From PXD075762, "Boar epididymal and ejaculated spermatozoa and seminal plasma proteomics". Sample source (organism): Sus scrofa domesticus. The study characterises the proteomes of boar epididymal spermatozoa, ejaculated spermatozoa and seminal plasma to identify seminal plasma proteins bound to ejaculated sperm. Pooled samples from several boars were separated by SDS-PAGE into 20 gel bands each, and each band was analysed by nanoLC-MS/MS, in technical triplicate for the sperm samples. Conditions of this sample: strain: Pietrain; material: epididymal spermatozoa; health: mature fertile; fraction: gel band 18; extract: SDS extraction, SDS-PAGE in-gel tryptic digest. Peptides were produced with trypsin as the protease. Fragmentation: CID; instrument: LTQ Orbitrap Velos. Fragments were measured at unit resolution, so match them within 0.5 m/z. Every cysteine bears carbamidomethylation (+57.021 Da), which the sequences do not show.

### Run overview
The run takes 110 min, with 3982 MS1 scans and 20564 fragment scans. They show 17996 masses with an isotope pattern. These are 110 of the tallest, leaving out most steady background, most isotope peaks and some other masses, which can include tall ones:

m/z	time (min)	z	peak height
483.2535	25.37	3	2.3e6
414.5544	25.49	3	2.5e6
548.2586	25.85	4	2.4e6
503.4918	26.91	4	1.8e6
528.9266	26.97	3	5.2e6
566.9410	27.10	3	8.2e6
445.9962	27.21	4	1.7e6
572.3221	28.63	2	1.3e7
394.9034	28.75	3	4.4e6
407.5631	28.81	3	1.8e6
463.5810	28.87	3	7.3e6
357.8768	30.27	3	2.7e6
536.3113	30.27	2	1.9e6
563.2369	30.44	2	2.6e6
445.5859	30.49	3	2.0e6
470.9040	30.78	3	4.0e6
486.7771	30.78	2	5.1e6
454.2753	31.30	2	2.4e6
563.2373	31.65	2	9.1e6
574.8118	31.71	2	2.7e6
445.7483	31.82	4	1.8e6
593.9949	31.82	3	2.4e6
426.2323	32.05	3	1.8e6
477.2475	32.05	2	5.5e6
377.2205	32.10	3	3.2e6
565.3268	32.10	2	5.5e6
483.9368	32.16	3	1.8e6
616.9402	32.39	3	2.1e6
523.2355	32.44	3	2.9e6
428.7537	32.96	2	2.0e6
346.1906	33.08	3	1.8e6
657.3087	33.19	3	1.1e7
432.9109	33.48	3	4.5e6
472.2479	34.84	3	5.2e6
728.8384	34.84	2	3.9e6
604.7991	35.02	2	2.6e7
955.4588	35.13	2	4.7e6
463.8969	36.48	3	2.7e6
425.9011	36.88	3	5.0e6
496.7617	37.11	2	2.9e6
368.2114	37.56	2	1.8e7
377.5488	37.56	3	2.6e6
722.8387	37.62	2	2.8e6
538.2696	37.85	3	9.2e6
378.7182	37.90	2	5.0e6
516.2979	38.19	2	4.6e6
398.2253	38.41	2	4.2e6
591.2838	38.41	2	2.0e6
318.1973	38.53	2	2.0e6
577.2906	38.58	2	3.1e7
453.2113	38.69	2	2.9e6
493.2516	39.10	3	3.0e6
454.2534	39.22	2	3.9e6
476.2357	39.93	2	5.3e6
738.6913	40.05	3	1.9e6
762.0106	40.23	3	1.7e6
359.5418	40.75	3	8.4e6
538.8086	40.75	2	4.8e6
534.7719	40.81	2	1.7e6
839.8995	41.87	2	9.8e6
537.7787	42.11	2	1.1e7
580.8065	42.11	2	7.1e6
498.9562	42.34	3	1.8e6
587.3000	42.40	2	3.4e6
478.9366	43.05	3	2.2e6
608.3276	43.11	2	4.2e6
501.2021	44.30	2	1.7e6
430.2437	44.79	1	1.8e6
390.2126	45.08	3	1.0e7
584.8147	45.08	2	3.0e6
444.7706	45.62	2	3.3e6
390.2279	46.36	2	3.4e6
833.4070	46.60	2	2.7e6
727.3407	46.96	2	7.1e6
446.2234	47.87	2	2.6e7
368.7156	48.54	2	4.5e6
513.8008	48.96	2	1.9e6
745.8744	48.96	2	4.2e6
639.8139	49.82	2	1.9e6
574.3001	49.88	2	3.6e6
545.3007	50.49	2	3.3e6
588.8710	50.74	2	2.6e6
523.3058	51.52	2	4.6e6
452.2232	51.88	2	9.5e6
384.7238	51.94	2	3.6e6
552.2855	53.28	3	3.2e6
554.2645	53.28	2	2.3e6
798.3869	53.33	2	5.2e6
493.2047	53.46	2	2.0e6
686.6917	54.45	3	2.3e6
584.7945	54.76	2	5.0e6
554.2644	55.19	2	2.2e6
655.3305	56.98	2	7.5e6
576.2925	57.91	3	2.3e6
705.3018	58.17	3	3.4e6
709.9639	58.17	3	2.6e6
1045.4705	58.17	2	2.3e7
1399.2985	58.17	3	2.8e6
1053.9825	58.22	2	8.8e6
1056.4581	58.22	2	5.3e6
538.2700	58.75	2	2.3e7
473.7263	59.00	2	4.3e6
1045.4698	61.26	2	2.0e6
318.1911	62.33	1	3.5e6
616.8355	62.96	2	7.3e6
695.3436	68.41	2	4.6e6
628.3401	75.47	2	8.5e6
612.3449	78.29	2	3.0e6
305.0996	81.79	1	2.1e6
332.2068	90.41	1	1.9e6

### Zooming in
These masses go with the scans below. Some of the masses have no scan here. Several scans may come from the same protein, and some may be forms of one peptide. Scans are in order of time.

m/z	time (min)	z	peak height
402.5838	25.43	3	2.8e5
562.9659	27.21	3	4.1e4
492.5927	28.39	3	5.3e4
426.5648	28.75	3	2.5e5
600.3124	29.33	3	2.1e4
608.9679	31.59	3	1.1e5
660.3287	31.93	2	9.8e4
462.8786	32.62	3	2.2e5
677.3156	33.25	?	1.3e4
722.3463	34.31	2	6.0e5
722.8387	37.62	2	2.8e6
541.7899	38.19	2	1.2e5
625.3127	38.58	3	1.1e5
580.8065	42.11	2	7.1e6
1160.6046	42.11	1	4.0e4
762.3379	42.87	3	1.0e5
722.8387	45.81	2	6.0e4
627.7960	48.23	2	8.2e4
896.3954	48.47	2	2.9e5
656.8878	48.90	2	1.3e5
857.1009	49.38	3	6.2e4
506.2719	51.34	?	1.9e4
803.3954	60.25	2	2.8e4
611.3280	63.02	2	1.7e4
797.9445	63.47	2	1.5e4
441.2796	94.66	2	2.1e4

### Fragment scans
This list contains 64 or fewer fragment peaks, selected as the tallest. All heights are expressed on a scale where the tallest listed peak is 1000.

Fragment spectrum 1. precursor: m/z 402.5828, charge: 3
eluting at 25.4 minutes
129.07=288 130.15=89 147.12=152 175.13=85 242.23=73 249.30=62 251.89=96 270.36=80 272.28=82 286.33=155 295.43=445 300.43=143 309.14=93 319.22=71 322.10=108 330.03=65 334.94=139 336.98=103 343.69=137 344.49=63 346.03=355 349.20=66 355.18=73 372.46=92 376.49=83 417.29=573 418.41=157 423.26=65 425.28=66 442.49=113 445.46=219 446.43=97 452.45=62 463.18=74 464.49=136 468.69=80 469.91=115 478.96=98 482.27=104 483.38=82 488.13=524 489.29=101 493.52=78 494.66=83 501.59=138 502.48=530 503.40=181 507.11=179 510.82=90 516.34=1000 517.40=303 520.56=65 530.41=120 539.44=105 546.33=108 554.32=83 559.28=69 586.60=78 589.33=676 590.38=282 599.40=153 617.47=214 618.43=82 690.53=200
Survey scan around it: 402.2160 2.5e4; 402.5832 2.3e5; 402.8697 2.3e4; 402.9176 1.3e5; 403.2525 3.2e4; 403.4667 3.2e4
Peptide call: RLFVTSGGLKK 99%
From: Sperm-associated antigen 6 (A0A8D1RJK4)
Fragment annotation: 147.12: y1; 445.46: y4; 502.48: y5; 251.89: y5^2; 589.33: y6; 295.43: y6^2; 690.53: y7; 346.03: y7^2; 270.36: b2; 417.29: b3; 516.34: b4; 617.47: b5; 530.41: b10^2; 242.23: a2; 129.07: a1 or y1-H2O; 418.41: b3 13C; 503.40: y5 13C; 517.40: b4 13C; 590.38: y6 13C; 618.43: b5 13C

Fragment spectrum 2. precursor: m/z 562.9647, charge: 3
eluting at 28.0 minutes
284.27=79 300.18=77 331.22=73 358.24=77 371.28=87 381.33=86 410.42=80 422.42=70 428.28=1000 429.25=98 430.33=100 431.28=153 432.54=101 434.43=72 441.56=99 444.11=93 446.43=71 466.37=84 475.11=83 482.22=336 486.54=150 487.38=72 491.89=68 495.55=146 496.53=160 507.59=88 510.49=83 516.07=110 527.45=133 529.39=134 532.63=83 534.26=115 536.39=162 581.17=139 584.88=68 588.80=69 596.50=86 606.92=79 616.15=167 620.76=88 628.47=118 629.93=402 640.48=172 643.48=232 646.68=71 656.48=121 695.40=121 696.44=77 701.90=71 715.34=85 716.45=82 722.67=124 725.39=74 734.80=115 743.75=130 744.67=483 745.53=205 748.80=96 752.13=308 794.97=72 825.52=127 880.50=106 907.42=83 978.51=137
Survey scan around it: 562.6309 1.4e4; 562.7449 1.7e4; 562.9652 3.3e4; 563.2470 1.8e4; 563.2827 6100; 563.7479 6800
Peptide call: AEKGPIVEM(ox)SSIPPSK at M+1 99%
From: Solute carrier family 2, facilitated glucose transporter member 3 (SLC2A3, O62787)
Fragment annotation: 331.22: y3; 428.28: y4; 628.47: y6; 715.34: y7; 496.53: y9^2; 743.75: y14^2; 596.50: b6; 695.40: b7; 486.54: b9^2; 629.93: b12^2; 429.25: y4 13C

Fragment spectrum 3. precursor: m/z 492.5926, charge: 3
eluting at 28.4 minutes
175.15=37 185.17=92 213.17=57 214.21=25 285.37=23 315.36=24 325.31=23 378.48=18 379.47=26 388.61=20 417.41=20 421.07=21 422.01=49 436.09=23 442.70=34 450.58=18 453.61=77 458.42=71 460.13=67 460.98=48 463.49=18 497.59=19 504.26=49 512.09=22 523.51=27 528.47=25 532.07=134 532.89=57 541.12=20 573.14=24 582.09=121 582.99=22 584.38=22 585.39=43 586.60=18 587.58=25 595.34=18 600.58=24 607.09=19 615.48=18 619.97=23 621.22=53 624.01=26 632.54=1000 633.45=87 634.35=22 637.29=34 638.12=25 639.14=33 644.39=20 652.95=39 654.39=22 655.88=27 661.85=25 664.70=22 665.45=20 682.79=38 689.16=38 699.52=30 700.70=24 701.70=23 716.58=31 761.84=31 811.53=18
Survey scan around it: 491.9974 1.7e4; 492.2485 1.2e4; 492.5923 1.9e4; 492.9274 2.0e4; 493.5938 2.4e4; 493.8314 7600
Peptide call: VITVDGNICSGKGR 99%
From: NADH dehydrogenase [ubiquinone] 1 alpha subcomplex subunit 10, mitochondrial (A0A8D0R3W6)
Fragment annotation: 175.15: y1; 504.26: y5; 532.07: y10^2; 582.09: y11^2; 632.54: y12^2; 213.17: b2; 585.39: b6; 185.17: a2

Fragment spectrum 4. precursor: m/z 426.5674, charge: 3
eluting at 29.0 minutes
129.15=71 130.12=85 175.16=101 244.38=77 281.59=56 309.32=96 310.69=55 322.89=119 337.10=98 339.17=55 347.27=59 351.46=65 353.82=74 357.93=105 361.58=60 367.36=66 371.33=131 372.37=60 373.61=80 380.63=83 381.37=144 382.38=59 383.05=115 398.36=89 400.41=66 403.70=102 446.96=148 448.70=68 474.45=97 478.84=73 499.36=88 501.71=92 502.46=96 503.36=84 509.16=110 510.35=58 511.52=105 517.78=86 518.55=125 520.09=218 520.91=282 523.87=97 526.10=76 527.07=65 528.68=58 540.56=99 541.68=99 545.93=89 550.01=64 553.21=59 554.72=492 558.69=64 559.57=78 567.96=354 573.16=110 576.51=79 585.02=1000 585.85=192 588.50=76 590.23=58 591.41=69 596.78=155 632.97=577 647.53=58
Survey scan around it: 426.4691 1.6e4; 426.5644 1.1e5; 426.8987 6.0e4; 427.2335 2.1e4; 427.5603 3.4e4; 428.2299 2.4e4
Peptide call: no reliable match

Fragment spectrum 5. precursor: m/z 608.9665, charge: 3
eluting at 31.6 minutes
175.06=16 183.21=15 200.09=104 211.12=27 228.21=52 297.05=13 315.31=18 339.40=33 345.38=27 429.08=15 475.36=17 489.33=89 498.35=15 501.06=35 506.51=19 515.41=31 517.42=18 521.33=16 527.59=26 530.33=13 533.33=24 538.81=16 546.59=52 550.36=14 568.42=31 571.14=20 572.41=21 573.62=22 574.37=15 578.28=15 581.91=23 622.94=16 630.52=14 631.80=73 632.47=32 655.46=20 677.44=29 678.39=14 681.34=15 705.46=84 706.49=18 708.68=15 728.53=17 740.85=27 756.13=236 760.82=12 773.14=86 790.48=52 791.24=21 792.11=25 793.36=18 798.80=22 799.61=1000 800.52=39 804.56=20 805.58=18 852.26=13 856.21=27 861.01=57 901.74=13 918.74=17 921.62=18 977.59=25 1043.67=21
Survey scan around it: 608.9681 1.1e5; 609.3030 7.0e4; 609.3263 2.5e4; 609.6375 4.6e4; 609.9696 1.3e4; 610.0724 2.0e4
Peptide call: NLSTFAVDGKDCKVDR 99%
From: ES1 protein homolog, mitochondrial (A0A8D1Q4J9)
Fragment annotation: 677.44: y5; 339.40: y5^2; 977.59: y8; 489.33: y8^2; 631.80: y11^2; 756.13: y13^2; 799.61: y14^2; 856.21: y15^2; 228.21: b2; 790.48: y14-H2O^2; 211.12: b2-NH3; 200.09: a2; 705.46: y12^2 or a7; 678.39: y5 13C

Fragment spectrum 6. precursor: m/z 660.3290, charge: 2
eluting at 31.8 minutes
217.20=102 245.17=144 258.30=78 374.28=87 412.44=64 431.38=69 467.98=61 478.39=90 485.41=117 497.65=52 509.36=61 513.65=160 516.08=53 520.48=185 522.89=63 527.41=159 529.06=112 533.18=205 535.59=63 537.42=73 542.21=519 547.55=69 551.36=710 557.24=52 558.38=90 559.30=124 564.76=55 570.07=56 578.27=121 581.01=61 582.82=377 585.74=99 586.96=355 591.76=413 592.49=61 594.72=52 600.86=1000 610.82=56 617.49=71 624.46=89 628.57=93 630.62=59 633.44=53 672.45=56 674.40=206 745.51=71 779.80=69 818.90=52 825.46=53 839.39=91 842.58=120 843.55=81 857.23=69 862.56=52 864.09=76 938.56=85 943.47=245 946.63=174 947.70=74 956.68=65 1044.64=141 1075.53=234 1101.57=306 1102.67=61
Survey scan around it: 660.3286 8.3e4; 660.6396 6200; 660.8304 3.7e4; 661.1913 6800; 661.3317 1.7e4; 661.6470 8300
Peptide call: LMEGKDPATTGVT 99%
From: Tubulin polymerization promoting protein family member 2 (TPPP2, A0A8D0QLY7)
Fragment annotation: 478.39: y5; 946.63: y10; 1075.53: y11; 245.17: b2; 374.28: b3; 431.38: b4; 559.30: b5; 674.40: b6; 842.58: b8; 943.47: b9; 1044.64: b10; 1101.57: b11; 551.36: b11^2; 600.86: b12^2; 542.21: b5-NH3; 825.46: b8-NH3; 217.20: a2; 843.55: b8 13C; 947.70: y10 13C; 1102.67: b11 13C

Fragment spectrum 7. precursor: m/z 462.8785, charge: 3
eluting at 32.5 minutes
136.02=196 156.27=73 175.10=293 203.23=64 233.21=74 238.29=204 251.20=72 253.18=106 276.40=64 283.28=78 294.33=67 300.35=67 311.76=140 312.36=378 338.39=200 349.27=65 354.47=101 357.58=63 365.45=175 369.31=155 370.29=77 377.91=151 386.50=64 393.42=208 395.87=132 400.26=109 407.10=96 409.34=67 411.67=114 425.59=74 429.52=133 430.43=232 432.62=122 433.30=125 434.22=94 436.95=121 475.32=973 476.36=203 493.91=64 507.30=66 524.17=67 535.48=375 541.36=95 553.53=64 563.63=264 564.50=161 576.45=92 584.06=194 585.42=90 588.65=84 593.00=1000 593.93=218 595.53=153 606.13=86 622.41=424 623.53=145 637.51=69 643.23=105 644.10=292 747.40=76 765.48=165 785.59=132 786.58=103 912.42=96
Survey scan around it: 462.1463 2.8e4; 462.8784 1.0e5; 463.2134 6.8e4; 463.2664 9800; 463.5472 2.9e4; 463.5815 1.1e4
Peptide call: unassigned

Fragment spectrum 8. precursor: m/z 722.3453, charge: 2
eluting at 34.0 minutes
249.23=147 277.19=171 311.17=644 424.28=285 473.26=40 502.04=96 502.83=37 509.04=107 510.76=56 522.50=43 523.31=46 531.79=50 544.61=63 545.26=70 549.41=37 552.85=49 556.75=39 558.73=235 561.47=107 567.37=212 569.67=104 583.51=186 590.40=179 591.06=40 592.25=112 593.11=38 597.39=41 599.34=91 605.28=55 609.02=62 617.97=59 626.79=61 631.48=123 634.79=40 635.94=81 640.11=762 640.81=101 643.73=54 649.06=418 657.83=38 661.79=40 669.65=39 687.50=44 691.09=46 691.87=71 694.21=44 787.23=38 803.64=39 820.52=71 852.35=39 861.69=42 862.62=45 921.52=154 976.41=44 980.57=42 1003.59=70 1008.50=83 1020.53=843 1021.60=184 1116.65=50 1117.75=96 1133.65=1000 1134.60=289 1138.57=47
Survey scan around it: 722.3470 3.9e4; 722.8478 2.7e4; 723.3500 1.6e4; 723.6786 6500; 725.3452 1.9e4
Peptide call: ASNYRNNTVLYE 99%
From: Serine/threonine-protein phosphatase (A0A481CXK8)
Fragment annotation: 311.17: y2; 424.28: y3; 523.31: y4; 1008.50: y8; 592.25: b5; 820.52: b7; 921.52: b8; 1020.53: b9; 1133.65: b10; 567.37: b10^2; 649.06: b11^2; 1003.59: b9-NH3; 1116.65: b10-NH3; 593.11: b5 13C; 1021.60: b9 13C; 1134.60: b10 13C

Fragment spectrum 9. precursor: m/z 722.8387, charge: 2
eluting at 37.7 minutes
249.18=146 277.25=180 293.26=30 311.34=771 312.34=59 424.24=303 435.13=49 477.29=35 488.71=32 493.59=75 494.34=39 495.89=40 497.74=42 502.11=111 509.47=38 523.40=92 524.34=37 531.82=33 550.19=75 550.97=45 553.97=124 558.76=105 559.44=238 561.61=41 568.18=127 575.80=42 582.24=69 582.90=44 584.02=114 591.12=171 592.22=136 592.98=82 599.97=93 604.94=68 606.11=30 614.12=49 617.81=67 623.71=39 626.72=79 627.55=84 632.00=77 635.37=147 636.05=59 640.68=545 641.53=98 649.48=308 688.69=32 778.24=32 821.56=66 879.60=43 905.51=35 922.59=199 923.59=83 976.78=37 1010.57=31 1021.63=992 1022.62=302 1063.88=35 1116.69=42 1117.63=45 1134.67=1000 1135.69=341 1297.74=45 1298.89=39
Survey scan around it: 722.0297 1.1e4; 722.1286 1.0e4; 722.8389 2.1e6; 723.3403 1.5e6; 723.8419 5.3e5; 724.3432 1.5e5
Peptide call: ASNYRNN(deam)TVLYE 35%; alternatively ASNYRN(deam)NTVLYE 35%; alternatively ASN(deam)YRNNTVLYE 25%
From: Serine/threonine-protein phosphatase (A0A481CXK8)
Fragment annotation (top candidate): 311.34: y2; 424.24: y3; 523.40: y4; 821.56: b7; 922.59: b8; 1021.63: b9; 1134.67: b10; 568.18: b10^2; 1297.74: b11; 649.48: b11^2; 293.26: y2-H2O; 905.51: b8-NH3; 1116.69: b10-H2O; 1117.63: b10-NH3; 524.34: y4 13C; 923.59: b8 13C; 1022.62: b9 13C; 1135.69: b10 13C; 1298.89: b11 13C

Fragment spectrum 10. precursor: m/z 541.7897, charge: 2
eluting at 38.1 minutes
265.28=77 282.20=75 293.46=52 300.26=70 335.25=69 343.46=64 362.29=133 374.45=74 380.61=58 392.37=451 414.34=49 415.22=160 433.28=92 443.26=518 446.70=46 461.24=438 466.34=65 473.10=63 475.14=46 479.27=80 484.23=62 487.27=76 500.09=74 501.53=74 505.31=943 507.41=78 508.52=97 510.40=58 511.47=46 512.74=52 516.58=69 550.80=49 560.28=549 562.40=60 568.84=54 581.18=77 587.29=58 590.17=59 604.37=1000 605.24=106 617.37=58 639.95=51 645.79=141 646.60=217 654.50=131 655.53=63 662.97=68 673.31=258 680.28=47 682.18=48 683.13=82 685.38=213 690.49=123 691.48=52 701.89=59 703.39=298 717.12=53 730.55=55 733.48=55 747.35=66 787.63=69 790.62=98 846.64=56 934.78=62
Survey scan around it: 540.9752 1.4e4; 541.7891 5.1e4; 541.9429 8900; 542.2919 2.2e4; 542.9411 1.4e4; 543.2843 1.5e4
Peptide call: EYSVVLGTSK 99%
From: Peptidase S1 domain-containing protein (A0A8D1E826)
Fragment annotation: 335.25: y3; 392.37: y4; 505.31: y5; 604.37: y6; 703.39: y7; 790.62: y8; 479.27: b4; 487.27: y5-H2O; 685.38: y7-H2O; 362.29: b3-H2O; 461.24: b4-H2O; 560.28: b5-H2O; 673.31: b6-H2O; 730.55: b7-H2O; 265.28: a2; 605.24: y6 13C

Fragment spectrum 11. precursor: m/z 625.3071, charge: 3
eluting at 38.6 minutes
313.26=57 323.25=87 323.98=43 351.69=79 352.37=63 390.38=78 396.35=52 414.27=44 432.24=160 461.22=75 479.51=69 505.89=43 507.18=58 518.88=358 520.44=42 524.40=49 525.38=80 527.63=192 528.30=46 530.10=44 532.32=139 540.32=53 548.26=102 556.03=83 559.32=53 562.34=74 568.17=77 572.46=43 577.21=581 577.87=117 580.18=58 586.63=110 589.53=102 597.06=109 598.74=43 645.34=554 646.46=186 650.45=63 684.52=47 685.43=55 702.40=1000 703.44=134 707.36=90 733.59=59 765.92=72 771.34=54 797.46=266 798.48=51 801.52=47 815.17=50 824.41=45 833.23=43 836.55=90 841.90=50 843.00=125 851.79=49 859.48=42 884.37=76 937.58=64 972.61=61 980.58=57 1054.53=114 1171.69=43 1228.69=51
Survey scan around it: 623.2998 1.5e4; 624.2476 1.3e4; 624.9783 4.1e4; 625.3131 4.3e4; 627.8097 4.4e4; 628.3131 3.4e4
Peptide call: IGPQQCISTSVGPSASQR at M+1 55%; alternatively IGPQQ(deam)CISTSVGPSASQR 15%; alternatively IGPQ(deam)QCISTSVGPSASQR 5%; alternatively none of these 25%
From: RAB2B, member RAS oncogene family (RAB2B, A0A8D0RT92), if the peptide is right
Fragment annotation (top candidate): 390.38: y3; 461.22: y4; 548.26: y5; 645.34: y6; 323.25: y6^2; 702.40: y7; 351.69: y7^2; 801.52: y8; 396.35: b4; 524.40: b5; 797.46: b7; 1228.69: b12; 843.00: y16-H2O^2; 1054.53: b10-H2O; 577.21: b11-H2O^2; 586.63: b11^2 or y12-H2O^2; 646.46: y6 13C; 703.44: y7 13C; 798.48: b7 13C

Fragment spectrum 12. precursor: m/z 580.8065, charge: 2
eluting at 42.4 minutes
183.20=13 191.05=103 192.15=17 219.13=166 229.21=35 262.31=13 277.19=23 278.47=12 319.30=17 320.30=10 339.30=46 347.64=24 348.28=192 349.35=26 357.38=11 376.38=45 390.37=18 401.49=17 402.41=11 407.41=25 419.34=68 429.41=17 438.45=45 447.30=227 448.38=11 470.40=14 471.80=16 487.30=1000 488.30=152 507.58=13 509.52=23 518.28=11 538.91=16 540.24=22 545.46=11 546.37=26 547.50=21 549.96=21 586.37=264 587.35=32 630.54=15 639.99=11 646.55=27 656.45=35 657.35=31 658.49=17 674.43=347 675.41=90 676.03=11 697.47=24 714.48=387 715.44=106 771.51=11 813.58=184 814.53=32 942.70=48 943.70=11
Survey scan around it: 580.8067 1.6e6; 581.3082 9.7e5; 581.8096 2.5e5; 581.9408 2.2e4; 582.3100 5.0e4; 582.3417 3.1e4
Peptide call: AFEVQVPAGSR 99%
From: Solute carrier family 2, facilitated glucose transporter member 3 (SLC2A3, O62787)
Fragment annotation: 487.30: y5; 586.37: y6; 714.48: y7; 813.58: y8; 407.41: y8^2; 942.70: y9; 219.13: b2; 348.28: b3; 447.30: b4; 674.43: b6; 771.51: b7; 697.47: y7-NH3; 656.45: b6-H2O; 191.05: a2; 419.34: a4; 448.38: b4 13C; 488.30: y5 13C; 587.35: y6 13C; 675.41: b6 13C; 715.44: y7 13C; 943.70: y9 13C

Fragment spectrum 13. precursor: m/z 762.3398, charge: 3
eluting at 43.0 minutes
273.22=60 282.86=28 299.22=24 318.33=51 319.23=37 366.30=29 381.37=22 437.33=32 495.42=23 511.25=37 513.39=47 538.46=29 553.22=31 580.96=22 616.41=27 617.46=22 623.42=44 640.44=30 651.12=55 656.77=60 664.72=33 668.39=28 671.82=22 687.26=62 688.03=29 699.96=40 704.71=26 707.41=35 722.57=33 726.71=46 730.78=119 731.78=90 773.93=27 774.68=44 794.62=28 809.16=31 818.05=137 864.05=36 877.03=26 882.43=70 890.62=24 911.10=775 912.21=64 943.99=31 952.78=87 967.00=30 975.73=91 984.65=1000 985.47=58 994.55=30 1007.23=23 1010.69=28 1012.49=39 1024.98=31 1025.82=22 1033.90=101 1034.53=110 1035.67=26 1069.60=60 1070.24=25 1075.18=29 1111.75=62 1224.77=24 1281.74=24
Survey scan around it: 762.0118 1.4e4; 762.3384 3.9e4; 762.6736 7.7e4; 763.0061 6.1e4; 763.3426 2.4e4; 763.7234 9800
Peptide call: FAVFGESSSSGTEM(ox)NN(deam)KNFSK 55%; alternatively FAVFGESSSSGTEM(ox)N(deam)NKNFSK 35%; alternatively FAVFGESSSSGTEM(ox)NNKN(deam)FSK 5%
From: Tubulin polymerization promoting protein family member 2 (TPPP2, A0A8D0QLY7)
Fragment annotation (top candidate): 623.42: y5; 687.26: y12^2; 730.78: y13^2; 818.05: y15^2; 882.43: y16^2; 911.10: y17^2; 984.65: y18^2; 1033.90: y19^2; 1069.60: y20^2; 318.33: b3; 952.78: b18^2; 975.73: y18-H2O^2 or y18-NH3^2

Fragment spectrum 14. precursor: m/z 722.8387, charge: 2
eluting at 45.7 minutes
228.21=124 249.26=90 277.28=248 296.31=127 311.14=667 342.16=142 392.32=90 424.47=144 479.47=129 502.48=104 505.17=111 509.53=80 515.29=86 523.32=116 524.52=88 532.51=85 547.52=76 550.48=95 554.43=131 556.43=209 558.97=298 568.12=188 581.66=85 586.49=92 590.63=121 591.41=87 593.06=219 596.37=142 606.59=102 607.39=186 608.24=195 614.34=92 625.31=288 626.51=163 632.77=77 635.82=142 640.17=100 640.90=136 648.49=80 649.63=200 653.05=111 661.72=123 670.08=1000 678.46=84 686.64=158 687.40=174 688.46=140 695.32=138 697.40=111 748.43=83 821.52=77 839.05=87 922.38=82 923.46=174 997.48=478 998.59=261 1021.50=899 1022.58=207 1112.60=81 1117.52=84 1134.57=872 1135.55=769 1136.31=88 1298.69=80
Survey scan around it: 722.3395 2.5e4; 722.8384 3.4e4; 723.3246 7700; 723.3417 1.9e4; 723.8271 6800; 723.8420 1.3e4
Peptide call: ASN(deam)YRNNTVLYE 65%; alternatively ASNYRNN(deam)TVLYE 20%; alternatively ASNYRN(deam)NTVLYE 10%
From: Serine/threonine-protein phosphatase (A0A481CXK8)
Fragment annotation (top candidate): 311.14: y2; 523.32: y4; 586.49: y9^2; 687.40: y11^2; 821.52: b7; 922.38: b8; 1021.50: b9; 1134.57: b10; 1117.52: b10-NH3; 1022.58: b9 13C; 1135.55: b10 13C

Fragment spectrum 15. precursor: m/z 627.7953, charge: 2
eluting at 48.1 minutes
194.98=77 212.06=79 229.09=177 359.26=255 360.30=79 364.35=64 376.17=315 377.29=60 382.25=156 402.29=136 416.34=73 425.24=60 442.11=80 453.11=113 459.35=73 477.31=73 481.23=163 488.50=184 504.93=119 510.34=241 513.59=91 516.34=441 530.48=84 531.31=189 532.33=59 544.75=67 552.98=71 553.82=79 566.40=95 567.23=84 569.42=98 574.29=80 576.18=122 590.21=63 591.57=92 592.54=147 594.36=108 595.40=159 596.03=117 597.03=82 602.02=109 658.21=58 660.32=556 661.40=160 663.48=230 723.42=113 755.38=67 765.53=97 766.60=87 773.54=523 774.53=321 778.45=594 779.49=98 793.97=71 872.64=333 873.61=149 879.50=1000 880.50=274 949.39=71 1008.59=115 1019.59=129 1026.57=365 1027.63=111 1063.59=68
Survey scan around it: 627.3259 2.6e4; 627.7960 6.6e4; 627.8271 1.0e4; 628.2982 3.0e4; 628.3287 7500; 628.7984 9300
Peptide call: NNFTDFNNIR 99%
From: Adenosine 5'-monophosphoramidase HINT3 (HINT3, A0A8D0JUM2)
Fragment annotation: 402.29: y3; 516.34: y4; 663.48: y5; 778.45: y6; 879.50: y7; 1026.57: y8; 229.09: b2; 376.17: b3; 477.31: b4; 1008.59: y8-H2O; 212.06: b2-NH3; 359.26: b3-NH3; 459.35: b4-H2O; 574.29: b5-H2O; 949.39: b8-H2O; 1063.59: b9-NH3; 360.30: b3-NH3 13C; 377.29: b3 13C; 779.49: y6 13C; 880.50: y7 13C; 1027.63: y8 13C

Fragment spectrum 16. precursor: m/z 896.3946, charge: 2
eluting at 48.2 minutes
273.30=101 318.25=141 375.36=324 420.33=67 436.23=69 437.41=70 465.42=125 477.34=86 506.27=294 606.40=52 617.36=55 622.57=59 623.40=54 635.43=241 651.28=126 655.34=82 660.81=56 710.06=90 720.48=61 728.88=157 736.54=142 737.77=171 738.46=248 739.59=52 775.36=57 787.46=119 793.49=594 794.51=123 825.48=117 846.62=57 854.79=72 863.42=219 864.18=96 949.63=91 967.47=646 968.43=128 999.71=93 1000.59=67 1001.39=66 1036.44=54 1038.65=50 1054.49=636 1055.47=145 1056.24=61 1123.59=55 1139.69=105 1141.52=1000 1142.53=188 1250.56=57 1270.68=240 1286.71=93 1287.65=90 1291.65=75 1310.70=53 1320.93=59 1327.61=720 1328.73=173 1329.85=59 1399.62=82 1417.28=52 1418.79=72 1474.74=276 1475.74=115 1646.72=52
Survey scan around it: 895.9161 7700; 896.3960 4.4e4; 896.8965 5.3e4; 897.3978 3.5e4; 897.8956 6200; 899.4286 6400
Peptide call: FAVFGESSSSGTEMNNK 99%
From: Tubulin polymerization promoting protein family member 2 (TPPP2, A0A8D0QLY7)
Fragment annotation: 375.36: y3; 506.27: y4; 635.43: y5; 736.54: y6; 793.49: y7; 967.47: y9; 1054.49: y10; 1141.52: y11; 1270.68: y12; 1327.61: y13; 1474.74: y14; 737.77: y14^2; 787.46: y15^2; 318.25: b3; 465.42: b4; 651.28: b6; 738.46: b7; 825.48: b8; 999.71: b10; 1286.71: b13; 617.36: y5-H2O; 775.36: y7-H2O; 863.42: y8-NH3; 949.63: y9-H2O; 1036.44: y10-H2O; 1123.59: y11-H2O; 1310.70: y13-NH3; 655.34: y13-H2O^2; 728.88: y14-H2O^2; 720.48: b7-H2O; 1038.65: b11-H2O; 1139.69: b12-H2O; 1399.62: b14-H2O; 437.41: a4; 739.59: b7 13C; 794.51: y7 13C; 968.43: y9 13C; 1000.59: b10 13C; 1055.47: y10 13C; 1142.53: y11 13C; 1287.65: b13 13C; 1328.73: y13 13C; 1475.74: y14 13C

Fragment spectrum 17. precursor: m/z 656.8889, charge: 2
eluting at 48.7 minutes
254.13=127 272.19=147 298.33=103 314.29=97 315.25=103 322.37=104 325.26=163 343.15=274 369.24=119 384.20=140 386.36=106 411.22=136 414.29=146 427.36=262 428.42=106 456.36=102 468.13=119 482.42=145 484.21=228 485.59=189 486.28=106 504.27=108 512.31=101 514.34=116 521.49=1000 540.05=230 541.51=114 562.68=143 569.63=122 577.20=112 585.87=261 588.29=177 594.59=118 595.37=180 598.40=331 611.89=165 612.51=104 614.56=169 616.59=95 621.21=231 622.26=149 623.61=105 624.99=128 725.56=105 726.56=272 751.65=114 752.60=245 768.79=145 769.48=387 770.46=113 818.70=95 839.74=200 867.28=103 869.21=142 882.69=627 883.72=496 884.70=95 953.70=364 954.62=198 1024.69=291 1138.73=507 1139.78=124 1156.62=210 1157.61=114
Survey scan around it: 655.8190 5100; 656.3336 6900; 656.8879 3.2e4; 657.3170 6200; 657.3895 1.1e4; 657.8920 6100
Peptide call: not identified

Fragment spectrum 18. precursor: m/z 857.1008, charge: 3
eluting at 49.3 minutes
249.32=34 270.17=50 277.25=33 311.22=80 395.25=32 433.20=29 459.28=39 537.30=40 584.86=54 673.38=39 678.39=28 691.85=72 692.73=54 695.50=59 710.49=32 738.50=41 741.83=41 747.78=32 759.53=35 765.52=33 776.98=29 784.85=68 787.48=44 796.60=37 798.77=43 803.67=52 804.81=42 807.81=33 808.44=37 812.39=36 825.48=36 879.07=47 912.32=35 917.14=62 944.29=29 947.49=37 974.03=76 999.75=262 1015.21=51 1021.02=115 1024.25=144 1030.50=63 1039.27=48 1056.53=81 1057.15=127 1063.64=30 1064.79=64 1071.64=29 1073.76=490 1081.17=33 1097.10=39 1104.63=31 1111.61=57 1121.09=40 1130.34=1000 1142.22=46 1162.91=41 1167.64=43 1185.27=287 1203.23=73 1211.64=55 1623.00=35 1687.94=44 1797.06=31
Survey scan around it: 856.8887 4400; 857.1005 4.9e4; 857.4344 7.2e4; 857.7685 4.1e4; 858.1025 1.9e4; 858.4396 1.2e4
Peptide call: VTSGLNPSIQKASNYRN(deam)NTVLYE 30%; alternatively VTSGLNPSIQKASNYRNN(deam)TVLYE 20%; alternatively VTSGLNPSIQKASN(deam)YRNNTVLYE 20%; alternatively VTSGLNPSIQ(deam)KASNYRNNTVLYE 15%; alternatively none of these 15%
From: Serine/threonine-protein phosphatase (A0A481CXK8)
Fragment annotation (top candidate): 311.22: y2; 999.75: y17^2; 1056.53: y18^2; 1185.27: y21^2; 1024.25: b19^2; 1073.76: b20^2; 1130.34: b21^2; 1211.64: b22^2; 270.17: b3-H2O

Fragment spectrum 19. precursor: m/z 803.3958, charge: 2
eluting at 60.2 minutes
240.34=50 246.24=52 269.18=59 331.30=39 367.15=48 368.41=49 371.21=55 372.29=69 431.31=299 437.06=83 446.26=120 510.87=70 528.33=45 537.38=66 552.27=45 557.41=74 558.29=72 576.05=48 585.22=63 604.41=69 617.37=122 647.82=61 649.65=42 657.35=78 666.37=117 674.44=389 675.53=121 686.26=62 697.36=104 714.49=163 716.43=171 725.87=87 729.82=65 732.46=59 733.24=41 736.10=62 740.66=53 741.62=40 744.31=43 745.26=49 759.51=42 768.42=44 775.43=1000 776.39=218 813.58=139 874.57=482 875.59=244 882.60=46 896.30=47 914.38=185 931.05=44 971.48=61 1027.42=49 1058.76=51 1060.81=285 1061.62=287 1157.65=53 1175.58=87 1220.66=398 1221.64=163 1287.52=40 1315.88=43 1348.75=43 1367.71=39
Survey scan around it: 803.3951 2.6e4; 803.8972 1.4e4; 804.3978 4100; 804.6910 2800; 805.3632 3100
Peptide call: VGTQCWVTGWGQVK 99%
From: Peptidase S1 domain-containing protein (A0A8D1E826)
Fragment annotation: 246.24: y2; 431.31: y4; 617.37: y5; 674.44: y6; 775.43: y7; 874.57: y8; 1060.81: y9; 1220.66: y10; 1348.75: y11; 732.46: b6; 1175.58: b10; 657.35: y6-NH3; 716.43: y12-H2O^2; 240.34: b3-H2O; 528.33: b5-H2O; 714.49: b6-H2O; 914.38: b8-H2O; 971.48: b9-H2O; 1157.65: b10-H2O; 675.53: y6 13C; 776.39: y7 13C; 875.59: y8 13C; 1221.64: y10 13C

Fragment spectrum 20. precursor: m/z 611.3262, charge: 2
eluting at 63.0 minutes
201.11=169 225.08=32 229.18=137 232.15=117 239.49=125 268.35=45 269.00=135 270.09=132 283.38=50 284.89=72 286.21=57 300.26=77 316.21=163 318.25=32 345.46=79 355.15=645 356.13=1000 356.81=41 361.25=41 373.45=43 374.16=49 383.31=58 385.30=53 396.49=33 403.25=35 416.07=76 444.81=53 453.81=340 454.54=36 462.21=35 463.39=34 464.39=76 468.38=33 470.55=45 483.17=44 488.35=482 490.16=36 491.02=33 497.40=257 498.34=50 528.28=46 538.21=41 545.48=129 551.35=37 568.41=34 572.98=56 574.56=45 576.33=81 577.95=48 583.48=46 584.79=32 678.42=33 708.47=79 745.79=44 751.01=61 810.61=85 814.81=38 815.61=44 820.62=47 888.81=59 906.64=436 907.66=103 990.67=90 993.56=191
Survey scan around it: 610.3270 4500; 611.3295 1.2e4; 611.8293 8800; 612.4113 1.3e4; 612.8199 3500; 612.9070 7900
Peptide call: DLSPTYSILGR 98%
From: Ciliary microtubule associated protein 1A (CIMAP1A, A0A8D1CY36)
Fragment annotation: 232.15: y2; 345.46: y3; 545.48: y5; 708.47: y6; 355.15: y6^2; 906.64: y8; 453.81: y8^2; 993.56: y9; 497.40: y9^2; 229.18: b2; 316.21: b3; 990.67: b9; 528.28: y5-NH3; 488.35: y9-H2O^2; 201.11: a2; 385.30: a4; 907.66: y8 13C

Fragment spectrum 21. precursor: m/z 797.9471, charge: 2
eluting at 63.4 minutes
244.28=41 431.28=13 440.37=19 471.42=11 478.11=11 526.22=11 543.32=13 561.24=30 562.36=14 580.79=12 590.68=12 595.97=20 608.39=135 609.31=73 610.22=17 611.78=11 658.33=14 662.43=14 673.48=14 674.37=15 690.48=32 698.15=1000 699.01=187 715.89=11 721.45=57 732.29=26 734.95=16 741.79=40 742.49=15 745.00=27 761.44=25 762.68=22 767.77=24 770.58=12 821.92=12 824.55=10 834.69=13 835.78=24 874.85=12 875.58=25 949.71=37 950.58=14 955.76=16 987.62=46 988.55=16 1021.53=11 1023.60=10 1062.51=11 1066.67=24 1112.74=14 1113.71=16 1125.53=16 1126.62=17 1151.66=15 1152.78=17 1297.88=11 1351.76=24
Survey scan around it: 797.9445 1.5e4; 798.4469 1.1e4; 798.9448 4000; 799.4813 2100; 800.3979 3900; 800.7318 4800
Peptide call: LSPGQYDLLPAPVPK 99%
From: Uncharacterized protein C2orf61 homolog (A0A480ERX7)
Fragment annotation: 244.28: y2; 608.39: y6; 721.45: y7; 949.71: y9; 698.15: y13^2; 761.44: b7; 987.62: b9; 1351.76: b13; 1066.67: b10-H2O; 950.58: y9 13C; 988.55: b9 13C

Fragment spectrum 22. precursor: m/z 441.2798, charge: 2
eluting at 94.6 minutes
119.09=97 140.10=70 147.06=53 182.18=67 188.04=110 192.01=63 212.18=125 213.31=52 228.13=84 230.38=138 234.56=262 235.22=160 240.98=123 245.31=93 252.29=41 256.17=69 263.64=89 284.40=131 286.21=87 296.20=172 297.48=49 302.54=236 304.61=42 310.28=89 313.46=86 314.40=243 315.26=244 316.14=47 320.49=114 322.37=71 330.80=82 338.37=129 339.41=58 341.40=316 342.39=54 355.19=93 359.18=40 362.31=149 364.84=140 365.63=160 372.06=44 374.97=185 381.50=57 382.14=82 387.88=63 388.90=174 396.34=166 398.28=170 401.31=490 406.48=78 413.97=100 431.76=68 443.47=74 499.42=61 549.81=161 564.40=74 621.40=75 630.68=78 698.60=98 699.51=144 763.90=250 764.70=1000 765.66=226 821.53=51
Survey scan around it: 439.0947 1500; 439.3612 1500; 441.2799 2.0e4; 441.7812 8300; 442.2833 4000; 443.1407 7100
Peptide call: unassigned

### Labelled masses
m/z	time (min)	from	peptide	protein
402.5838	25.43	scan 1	RLFVTSGGLKK	Sperm-associated antigen 6 (A0A8D1RJK4)
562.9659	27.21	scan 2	AEKGPIVEM(ox)SSIPPSK at M+1	SLC2A3
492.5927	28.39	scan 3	VITVDGNICSGKGR	NADH dehydrogenase [ubiquinone] 1 alpha subcomplex subunit 10, mitochondrial (A0A8D0R3W6)
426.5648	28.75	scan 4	unlabelled	-
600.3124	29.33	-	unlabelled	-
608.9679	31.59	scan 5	NLSTFAVDGKDCKVDR	ES1 protein homolog, mitochondrial (A0A8D1Q4J9)
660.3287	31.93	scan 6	LMEGKDPATTGVT	TPPP2
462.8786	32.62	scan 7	unlabelled	-
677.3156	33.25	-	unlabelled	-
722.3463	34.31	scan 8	ASNYRNNTVLYE	Serine/threonine-protein phosphatase (A0A481CXK8)
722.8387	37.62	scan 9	ASNYRNN(deam)TVLYE (site uncertain)	Serine/threonine-protein phosphatase (A0A481CXK8)
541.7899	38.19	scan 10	EYSVVLGTSK	Peptidase S1 domain-containing protein (A0A8D1E826)
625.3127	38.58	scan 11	IGPQQCISTSVGPSASQR at M+1 (uncertain)	RAB2B, if the peptide is right
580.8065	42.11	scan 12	AFEVQVPAGSR	SLC2A3
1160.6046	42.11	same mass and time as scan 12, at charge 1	AFEVQVPAGSR	SLC2A3
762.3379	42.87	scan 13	FAVFGESSSSGTEM(ox)NN(deam)KNFSK (site uncertain)	TPPP2
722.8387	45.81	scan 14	ASN(deam)YRNNTVLYE (site uncertain)	Serine/threonine-protein phosphatase (A0A481CXK8)
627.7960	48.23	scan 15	NNFTDFNNIR	HINT3
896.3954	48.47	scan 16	FAVFGESSSSGTEMNNK	TPPP2
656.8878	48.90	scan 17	unlabelled	-
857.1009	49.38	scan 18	VTSGLNPSIQKASNYRN(deam)NTVLYE (site uncertain)	Serine/threonine-protein phosphatase (A0A481CXK8)
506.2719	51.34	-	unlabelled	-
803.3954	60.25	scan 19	VGTQCWVTGWGQVK	Peptidase S1 domain-containing protein (A0A8D1E826)
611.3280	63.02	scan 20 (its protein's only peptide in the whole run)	DLSPTYSILGR	CIMAP1A (rests on one peptide)
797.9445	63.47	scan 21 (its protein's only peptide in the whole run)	LSPGQYDLLPAPVPK	Uncharacterized protein C2orf61 homolog (A0A480ERX7) (rests on one peptide)
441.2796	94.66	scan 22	unlabelled	-

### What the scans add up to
- Scans 2 and 12: 2 peptides of Solute carrier family 2, facilitated glucose transporter member 3 (SLC2A3, O62787). These scans cover residues 464-490 of its 493 residues.
- Scans 6, 13 and 16: 3 peptides of Tubulin polymerization promoting protein family member 2 (TPPP2, A0A8D0QLY7). These scans cover residues 12-32 and 97-109 of its 171 residues.
- Scans 8, 9, 14 and 18: 2 peptides of Serine/threonine-protein phosphatase (A0A481CXK8). These scans cover residues 315-337 of its 337 residues.
- Scans 10 and 19: 2 peptides of Peptidase S1 domain-containing protein (A0A8D1E826). These scans cover residues 99-108 and 170-183 of its 318 residues.